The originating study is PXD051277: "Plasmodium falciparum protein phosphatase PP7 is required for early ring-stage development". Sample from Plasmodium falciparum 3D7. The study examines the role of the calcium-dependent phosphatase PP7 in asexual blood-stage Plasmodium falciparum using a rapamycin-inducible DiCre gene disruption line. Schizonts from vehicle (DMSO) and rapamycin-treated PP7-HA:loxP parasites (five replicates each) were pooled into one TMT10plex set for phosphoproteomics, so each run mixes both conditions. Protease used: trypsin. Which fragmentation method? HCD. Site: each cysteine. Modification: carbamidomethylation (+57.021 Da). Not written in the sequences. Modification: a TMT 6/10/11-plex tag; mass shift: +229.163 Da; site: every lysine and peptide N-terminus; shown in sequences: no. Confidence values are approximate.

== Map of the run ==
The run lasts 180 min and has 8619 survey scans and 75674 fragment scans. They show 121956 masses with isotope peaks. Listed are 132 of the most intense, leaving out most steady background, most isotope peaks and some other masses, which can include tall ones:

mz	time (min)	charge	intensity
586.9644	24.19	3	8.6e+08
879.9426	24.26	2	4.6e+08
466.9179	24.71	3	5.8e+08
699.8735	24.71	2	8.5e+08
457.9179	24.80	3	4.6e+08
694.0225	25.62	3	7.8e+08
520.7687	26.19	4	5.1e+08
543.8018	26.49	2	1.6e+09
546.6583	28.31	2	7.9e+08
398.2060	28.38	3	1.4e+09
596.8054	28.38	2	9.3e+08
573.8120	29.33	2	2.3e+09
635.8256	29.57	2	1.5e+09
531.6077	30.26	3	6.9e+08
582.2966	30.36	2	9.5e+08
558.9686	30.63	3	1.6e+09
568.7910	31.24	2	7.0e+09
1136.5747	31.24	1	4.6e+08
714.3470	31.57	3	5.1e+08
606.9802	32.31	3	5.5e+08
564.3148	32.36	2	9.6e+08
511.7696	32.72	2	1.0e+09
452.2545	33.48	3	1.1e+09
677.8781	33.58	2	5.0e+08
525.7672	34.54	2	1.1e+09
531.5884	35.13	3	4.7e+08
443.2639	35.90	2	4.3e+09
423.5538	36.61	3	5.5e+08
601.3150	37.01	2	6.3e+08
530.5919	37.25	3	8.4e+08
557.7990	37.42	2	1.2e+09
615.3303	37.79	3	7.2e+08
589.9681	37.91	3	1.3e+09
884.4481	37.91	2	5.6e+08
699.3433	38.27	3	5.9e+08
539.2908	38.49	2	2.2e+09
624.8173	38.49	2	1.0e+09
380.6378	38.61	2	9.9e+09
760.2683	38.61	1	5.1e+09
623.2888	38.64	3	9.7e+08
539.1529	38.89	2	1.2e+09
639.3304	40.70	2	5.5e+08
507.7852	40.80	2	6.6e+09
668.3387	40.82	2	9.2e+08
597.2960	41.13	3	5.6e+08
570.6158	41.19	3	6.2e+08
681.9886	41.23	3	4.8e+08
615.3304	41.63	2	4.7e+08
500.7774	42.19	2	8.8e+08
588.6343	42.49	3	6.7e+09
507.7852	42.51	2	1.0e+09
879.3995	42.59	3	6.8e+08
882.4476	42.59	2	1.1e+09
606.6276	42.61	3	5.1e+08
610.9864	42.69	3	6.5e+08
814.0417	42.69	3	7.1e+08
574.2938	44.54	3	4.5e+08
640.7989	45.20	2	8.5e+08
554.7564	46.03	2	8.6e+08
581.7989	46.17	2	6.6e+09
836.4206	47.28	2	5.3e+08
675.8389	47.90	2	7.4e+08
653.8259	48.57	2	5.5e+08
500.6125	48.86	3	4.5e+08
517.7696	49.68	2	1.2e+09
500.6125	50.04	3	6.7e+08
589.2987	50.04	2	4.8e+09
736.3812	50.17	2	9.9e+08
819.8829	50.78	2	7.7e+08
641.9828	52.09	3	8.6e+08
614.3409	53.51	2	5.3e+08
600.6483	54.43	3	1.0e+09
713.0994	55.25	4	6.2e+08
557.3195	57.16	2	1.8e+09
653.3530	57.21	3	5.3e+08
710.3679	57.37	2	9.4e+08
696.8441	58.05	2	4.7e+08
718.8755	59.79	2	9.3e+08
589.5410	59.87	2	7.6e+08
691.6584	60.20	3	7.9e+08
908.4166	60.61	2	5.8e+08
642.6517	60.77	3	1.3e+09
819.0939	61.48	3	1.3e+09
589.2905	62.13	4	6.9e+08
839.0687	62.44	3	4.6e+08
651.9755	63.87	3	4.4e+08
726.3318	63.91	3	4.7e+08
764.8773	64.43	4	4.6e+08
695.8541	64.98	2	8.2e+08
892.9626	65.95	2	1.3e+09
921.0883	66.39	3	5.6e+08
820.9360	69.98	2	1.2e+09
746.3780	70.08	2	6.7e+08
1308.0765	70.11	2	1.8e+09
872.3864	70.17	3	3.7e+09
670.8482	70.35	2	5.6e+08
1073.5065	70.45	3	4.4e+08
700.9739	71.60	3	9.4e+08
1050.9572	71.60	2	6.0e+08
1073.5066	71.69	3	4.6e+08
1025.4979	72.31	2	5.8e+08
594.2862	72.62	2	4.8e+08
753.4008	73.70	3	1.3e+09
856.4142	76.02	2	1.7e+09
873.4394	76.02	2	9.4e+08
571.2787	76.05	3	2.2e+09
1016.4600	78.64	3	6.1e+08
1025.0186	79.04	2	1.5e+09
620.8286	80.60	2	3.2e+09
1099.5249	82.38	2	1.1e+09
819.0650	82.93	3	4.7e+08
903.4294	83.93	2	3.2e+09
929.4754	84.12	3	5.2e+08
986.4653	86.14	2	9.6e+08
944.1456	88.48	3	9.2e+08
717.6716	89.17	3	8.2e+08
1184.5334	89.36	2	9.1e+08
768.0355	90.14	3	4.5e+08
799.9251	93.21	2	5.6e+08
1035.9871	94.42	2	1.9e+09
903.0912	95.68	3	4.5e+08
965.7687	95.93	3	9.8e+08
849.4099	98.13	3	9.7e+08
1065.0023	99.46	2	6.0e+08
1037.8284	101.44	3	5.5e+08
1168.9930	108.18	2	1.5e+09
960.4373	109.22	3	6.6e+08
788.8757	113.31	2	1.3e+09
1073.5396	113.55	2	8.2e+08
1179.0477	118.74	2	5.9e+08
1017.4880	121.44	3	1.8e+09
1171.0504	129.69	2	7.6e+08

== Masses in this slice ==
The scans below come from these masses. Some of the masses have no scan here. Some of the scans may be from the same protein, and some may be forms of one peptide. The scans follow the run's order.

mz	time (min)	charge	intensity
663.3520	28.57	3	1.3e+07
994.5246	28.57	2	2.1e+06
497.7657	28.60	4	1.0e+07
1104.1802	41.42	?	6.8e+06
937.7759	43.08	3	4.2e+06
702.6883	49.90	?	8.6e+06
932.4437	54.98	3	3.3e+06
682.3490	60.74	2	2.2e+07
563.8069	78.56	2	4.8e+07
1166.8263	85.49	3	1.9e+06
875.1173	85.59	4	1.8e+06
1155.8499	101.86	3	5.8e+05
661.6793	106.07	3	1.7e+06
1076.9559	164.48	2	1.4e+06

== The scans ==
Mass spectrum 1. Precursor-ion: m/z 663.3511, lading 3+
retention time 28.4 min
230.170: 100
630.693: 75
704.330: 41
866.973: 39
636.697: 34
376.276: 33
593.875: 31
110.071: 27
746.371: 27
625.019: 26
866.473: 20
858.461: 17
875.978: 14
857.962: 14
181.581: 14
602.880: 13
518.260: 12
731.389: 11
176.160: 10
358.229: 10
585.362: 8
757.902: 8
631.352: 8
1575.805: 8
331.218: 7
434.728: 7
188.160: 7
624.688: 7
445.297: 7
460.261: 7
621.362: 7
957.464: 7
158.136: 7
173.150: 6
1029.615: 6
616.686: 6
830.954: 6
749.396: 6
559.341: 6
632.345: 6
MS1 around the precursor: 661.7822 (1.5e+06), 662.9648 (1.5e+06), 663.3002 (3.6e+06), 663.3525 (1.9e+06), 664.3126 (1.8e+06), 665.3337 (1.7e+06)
Peptide: TEEDNRKNS[Phospho]K
How sure: 99%
Peaks accounted for:
tag ion	230.170
b1	331.218
y1	376.276
y2-H3PO4	445.297
b2	460.261
y3-H3PO4	559.341
y6-H3PO4 2+	593.875
precursor-H3PO4 3+	630.693
b4	704.330
b9-H3PO4 2+	757.902
b6-NH3	957.464

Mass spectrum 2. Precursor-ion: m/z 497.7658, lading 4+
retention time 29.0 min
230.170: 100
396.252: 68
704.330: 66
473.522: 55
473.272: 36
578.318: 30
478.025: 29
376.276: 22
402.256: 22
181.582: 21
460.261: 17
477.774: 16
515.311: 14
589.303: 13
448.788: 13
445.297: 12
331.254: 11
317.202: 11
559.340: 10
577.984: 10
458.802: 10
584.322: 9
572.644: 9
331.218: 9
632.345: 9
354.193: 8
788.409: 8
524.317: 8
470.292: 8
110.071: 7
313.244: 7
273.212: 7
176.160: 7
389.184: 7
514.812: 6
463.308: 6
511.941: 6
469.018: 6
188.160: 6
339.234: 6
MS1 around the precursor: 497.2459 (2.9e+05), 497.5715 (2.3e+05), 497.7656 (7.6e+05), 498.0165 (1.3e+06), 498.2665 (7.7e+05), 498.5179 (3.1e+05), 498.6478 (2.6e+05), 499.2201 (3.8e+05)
Same neutral mass as scan 1, in a different charge state. Recurring here: that scan's b1, b2, b4 and y1.
Peptide: TEEDNRKNS[Phospho]K
How sure: 99%
Peaks accounted for:
tag ion	230.170
b1	331.218
y1	376.276
y2-H3PO4	445.297
y4-H3PO4 2+	458.802
b2	460.261
precursor-H3PO4 4+	473.272
precursor-H3PO4 4+ M+1	473.522
y3-H3PO4	559.340
b3	589.303
b4	704.330

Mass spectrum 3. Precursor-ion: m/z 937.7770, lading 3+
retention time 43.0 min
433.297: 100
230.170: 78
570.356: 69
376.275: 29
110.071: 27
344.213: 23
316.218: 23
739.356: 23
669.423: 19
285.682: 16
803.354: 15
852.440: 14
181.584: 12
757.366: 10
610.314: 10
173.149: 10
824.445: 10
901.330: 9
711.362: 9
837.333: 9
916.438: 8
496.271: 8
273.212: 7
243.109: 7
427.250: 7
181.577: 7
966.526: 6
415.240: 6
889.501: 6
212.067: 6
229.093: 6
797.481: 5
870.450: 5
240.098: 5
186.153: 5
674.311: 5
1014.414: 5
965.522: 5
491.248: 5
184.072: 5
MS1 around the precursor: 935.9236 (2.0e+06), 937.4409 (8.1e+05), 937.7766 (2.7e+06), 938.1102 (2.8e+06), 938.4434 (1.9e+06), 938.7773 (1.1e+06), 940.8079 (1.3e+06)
Peptide: NM[Oxidation]S[Phospho]NEIINNDNSTNQQVHGK
How sure: 99%
Peaks accounted for:
H immonium	110.071
int NN	229.093
tag ion	230.170
int NQ	243.109
y3 2+	285.682
a1	316.218
b1	344.213
y1	376.275
b2-CH4SO	427.250
y2	433.297
b2	491.248
y3	570.356
y4	669.423
b4-H3PO4	674.311
y5	797.481
b5-H3PO4	803.354
b5-CH4SO	837.333
b5	901.330
b6-H3PO4	916.438
b6	1014.414

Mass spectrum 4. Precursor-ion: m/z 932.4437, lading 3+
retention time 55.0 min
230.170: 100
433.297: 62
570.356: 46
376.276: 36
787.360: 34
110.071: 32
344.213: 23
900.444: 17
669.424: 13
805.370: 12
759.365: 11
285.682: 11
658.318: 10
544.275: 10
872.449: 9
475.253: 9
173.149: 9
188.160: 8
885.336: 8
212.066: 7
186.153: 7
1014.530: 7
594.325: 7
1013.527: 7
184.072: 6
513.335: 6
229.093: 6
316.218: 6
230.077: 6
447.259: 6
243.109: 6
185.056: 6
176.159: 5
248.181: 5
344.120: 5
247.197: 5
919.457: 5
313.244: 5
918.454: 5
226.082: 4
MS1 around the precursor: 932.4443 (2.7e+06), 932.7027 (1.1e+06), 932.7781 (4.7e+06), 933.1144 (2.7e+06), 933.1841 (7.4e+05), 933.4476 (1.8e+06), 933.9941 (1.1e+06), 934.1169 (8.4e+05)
Relative to scan 3, the neutral mass is about 16.00 Da lighter. Shared peaks include that scan's b1, y1, y2, y3, y3 2+ and y4. Shifted by that mass: scan 3's b2 to 475.253, b5 to 885.336.
Peptide: NMS[Phospho]NEIINNDNSTNQQVHGK
How sure: 99%
Peaks accounted for:
H immonium	110.071
int NN	229.093
int ND	230.077
tag ion	230.170
int NQ	243.109
y3 2+	285.682
a1	316.218
int NND	344.120
b1	344.213
y1	376.276
y2	433.297
a2	447.259
b2	475.253
b3-H3PO4	544.275
y3	570.356
b4-H3PO4	658.318
y4	669.424
b5-H3PO4	787.360
b5	885.336
b6-H3PO4	900.444
b7-H3PO4	1013.527
b7-H3PO4 M+1	1014.530

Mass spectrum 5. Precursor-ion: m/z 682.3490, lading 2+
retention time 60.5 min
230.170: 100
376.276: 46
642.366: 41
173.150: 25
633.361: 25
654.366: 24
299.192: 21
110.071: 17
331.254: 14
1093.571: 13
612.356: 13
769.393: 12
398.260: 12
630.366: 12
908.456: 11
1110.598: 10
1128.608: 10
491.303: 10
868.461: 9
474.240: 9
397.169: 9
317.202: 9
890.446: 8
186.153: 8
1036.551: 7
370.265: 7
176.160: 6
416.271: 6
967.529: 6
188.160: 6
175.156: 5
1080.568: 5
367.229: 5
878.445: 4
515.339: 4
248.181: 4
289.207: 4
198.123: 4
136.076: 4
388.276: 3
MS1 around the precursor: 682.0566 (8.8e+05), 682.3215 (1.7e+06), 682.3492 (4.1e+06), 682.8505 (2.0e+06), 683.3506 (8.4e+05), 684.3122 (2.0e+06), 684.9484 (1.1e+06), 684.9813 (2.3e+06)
Peptide: S[Phospho]VVDYDK
How sure: 99%
Peaks accounted for:
Y immonium	136.076
tag ion	230.170
y1	376.276
b1	397.169
b2-H3PO4	398.260
y2	491.303
b4-H3PO4	612.356
precursor-H3PO4 2+	633.361
y3	654.366
y4	769.393
y5	868.461
b6-H3PO4	890.446
y6	967.529

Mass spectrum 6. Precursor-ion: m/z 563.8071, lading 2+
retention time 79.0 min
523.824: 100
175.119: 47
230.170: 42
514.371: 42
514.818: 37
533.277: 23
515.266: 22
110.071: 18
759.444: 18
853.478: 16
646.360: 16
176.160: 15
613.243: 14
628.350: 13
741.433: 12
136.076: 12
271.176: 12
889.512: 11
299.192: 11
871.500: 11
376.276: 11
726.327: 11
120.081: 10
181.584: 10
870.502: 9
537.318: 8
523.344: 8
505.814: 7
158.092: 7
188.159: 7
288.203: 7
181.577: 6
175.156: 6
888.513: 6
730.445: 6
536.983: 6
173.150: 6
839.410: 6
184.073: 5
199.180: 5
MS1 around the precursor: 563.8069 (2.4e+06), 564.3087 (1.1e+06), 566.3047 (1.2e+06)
Peptide: S[Phospho]TDLLIR
How sure: 85%
Lower-ranked matches: S[Phospho]TDLIIR, 15%
Peaks accounted for (best match):
y1-NH3	158.092
y1	175.119
tag ion	230.170
y2-NH3	271.176
y2	288.203
y4	514.371
precursor-H3PO4 2+	514.818
b3-H3PO4	515.266
b3	613.243
b4-H3PO4	628.350
b4	726.327
y6	730.445
b5-H3PO4	741.433
b5	839.410

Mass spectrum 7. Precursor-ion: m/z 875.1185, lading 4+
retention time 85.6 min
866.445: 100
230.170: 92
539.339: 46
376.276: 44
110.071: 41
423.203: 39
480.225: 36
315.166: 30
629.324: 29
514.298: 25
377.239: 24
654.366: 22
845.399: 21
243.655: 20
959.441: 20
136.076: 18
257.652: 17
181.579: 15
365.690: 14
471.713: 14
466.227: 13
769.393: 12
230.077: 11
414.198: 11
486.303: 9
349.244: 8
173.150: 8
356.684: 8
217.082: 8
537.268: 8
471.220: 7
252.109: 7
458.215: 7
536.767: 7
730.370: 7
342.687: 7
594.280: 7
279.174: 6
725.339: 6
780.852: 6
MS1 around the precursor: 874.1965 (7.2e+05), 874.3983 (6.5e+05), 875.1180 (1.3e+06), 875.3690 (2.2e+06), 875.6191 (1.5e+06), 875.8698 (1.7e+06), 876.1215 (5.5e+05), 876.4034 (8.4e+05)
Peptide: FHDTDNLDNDENYES[Phospho]FDNHPDDYK
How sure: 75%
Lower-ranked matches: FHDTDNLDNDENY[Phospho]ESFDNHPDDYK, 25%
Peaks accounted for (best match):
H immonium	110.071
Y immonium	136.076
int DT	217.082
int DN	230.077
tag ion	230.170
int NH	252.109
b2 2+	257.652
b3 2+	315.166
a1	349.244
b4-H2O 2+	356.684
b4 2+	365.690
y1	376.276
b1	377.239
b5-H2O 2+	414.198
b5 2+	423.203
b6-H2O 2+	471.220
b6-NH3 2+	471.713
b6 2+	480.225
a2	486.303
b2	514.298
b7 2+	536.767
b7 2+ M+1	537.268
y2	539.339
b8 2+	594.280
b3	629.324
y3	654.366
b4	730.370
y4	769.393
b5	845.399
y5	866.445
b6	959.441

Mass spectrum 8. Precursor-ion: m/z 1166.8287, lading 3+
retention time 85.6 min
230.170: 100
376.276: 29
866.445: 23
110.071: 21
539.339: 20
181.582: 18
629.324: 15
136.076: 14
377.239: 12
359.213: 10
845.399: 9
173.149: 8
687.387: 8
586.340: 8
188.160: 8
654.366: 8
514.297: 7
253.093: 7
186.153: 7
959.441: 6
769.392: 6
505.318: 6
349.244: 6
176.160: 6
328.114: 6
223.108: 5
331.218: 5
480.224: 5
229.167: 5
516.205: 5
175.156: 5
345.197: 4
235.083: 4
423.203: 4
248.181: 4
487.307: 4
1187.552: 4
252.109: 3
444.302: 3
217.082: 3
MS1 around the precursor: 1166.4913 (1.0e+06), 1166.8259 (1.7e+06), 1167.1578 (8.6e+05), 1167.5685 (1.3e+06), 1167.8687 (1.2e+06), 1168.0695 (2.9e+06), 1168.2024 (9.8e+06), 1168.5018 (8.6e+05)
Peptide: FHDTDNLDNDENY[Phospho]ESFDNHPDDYK picked at isotope +1
How sure: 45%
Lower-ranked matches: FHDTDNLDNDENYES[Phospho]FDNHPDDYK picked at isotope +1, 40%
Peaks accounted for (best match):
H immonium	110.071
Y immonium	136.076
int DT	217.082
tag ion	230.170
int NH	252.109
int HD	253.093
int PDD	328.114
a1	349.244
y1	376.276
b1	377.239
b5 2+	423.203
b6 2+	480.224
b2	514.297
y2	539.339
b3	629.324
y3	654.366
y4	769.392
b5	845.399
y5	866.445
b6	959.441
b8	1187.552

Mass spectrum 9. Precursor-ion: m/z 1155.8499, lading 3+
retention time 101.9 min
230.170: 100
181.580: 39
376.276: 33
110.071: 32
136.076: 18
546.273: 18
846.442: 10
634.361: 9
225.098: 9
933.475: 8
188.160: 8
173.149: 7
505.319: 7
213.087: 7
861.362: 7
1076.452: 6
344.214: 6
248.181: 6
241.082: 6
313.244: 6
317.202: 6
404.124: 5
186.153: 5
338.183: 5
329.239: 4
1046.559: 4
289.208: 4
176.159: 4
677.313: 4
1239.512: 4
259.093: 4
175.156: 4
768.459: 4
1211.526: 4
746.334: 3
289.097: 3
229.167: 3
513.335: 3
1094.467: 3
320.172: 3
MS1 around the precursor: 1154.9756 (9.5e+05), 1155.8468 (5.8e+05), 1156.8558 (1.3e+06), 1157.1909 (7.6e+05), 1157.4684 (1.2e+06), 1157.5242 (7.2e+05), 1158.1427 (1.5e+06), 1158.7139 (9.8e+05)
Peptide: SNDMS[Phospho]DTNYVCQDEIHSIISPDEEK picked at isotope +1
How sure: 60%
Lower-ranked matches: SNDMSDTNYVCQDEIHS[Phospho]IISPDEEK picked at isotope +1, 20%; SNDMSDT[Phospho]NYVCQDEIHSIISPDEEK picked at isotope +1, 10%; SNDMSDTNY[Phospho]VCQDEIHSIISPDEEK picked at isotope +1, 5%
Peaks accounted for (best match):
H immonium	110.071
Y immonium	136.076
int PD	213.087
int HS	225.098
tag ion	230.170
int EE-H2O	241.082
int EE	259.093
int CQ	289.097
a1	289.208
b1	317.202
int IHS-H2O	320.172
int IHS	338.183
y1	376.276
int CQD	404.124
y2	505.319
b3	546.273
y3	634.361
b4	677.313
b5-H3PO4	746.334
y5	846.442
b6-H3PO4	861.362
y6	933.475
y7	1046.559
b8-H3PO4	1076.452
b9-H3PO4	1239.512

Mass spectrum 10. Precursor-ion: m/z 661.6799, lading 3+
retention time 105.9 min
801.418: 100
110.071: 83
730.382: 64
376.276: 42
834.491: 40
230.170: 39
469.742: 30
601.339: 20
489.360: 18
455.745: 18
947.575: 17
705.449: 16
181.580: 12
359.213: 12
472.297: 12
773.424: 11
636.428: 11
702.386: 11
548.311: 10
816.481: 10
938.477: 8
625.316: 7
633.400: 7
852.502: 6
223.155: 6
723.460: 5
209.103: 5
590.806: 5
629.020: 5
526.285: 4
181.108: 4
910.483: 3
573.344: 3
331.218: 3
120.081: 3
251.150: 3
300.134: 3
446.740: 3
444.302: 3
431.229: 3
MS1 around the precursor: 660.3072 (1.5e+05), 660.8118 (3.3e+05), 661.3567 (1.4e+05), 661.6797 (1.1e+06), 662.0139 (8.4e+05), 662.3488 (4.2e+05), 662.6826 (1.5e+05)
Peptide: EIEEAHIES[Phospho]FIK
How sure: 99%
Peaks accounted for:
H immonium	110.071
F immonium	120.081
int AH-CO	181.108
int AH	209.103
int HI-CO	223.155
tag ion	230.170
int HI	251.150
a1	331.218
b1	359.213
y1	376.276
a2	444.302
b6 2+	469.742
b2	472.297
y2	489.360
b7 2+	526.285
a3	573.344
b8 2+	590.806
b3	601.339
b9-H3PO4 2+	625.316
precursor-H3PO4 3+	629.020
y3	636.428
a4	702.386
y4-H3PO4	705.449
b4	730.382
a5	773.424
b5	801.418
y5-H3PO4	834.491
a6	910.483
b6	938.477
y6-H3PO4	947.575

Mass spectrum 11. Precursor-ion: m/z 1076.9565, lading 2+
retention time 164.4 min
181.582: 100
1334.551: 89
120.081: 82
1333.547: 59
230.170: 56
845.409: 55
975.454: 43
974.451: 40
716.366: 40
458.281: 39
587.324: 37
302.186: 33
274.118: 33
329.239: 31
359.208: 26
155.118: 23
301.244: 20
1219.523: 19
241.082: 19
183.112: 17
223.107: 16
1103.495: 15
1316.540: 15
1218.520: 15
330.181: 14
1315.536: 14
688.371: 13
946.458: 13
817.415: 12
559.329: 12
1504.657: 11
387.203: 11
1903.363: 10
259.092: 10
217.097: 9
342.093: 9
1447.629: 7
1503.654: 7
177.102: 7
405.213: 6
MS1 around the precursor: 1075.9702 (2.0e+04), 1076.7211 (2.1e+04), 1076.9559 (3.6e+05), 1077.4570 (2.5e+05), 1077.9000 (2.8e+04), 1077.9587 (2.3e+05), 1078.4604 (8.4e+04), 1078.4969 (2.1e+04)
Peptide: VEEEEEEDDLGFS[Phospho]LFG
How sure: 99%
Peaks accounted for:
F immonium	120.081
y2	223.107
tag ion	230.170
int EE-H2O	241.082
int EE	259.092
a1	301.244
b1	329.239
y4-H3PO4	405.213
b2	458.281
a3	559.329
b3	587.324
a4	688.371
b4	716.366
a5	817.415
b5	845.409
a6	946.458
b6	974.451
b6 M+1	975.454
b7	1103.495
b8	1218.520
b8 M+1	1219.523
b9-H2O	1315.536
b9-H2O M+1	1316.540
b9	1333.547
b9 M+1	1334.551
b11	1503.654
b11 M+1	1504.657

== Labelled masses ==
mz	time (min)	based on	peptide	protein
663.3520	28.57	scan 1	TEEDNRKNS[Phospho]K	Telomere length and silencing protein 1, putative (Q8IKF5)
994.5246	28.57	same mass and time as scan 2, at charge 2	TEEDNRKNS[Phospho]K	Telomere length and silencing protein 1, putative (Q8IKF5)
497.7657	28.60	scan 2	TEEDNRKNS[Phospho]K	Telomere length and silencing protein 1, putative (Q8IKF5)
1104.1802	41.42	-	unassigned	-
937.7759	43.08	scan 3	NM[Oxidation]S[Phospho]NEIINNDNSTNQQVHGK	Uncharacterized protein (O97291)
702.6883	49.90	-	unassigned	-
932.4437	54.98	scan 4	NMS[Phospho]NEIINNDNSTNQQVHGK	Uncharacterized protein (O97291)
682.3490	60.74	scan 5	S[Phospho]VVDYDK	Uncharacterized protein (O97291)
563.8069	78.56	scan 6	S[Phospho]TDLLIR	Histone H3 (C6KSV0)
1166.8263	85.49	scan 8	FHDTDNLDNDENY[Phospho]ESFDNHPDDYK picked at isotope +1 (site uncertain)	Uncharacterized protein (O97291)
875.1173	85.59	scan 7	FHDTDNLDNDENYES[Phospho]FDNHPDDYK (site uncertain)	Uncharacterized protein (O97291)
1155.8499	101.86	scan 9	SNDMS[Phospho]DTNYVCQDEIHSIISPDEEK picked at isotope +1 (site uncertain)	Uncharacterized protein (O97291)
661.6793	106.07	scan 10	EIEEAHIES[Phospho]FIK	Telomere length and silencing protein 1, putative (Q8IKF5)
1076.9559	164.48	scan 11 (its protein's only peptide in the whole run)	VEEEEEEDDLGFS[Phospho]LFG	60S acidic ribosomal protein P1, putative (Q8IIX0) (rests on one peptide)

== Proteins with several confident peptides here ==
- Scans 1, 2 and 10: 2 peptides of Telomere length and silencing protein 1, putative (PF3D7_1468200, Q8IKF5). These scans cover residues 26-35 and 106-117 of its 226 residues.
- Scans 3, 4, 5, 7, 8 and 9: 4 peptides of Uncharacterized protein (PF3D7_0321700, O97291). These scans cover residues 205-229, 410-433, 542-561 and 858-864 of its 1946 residues.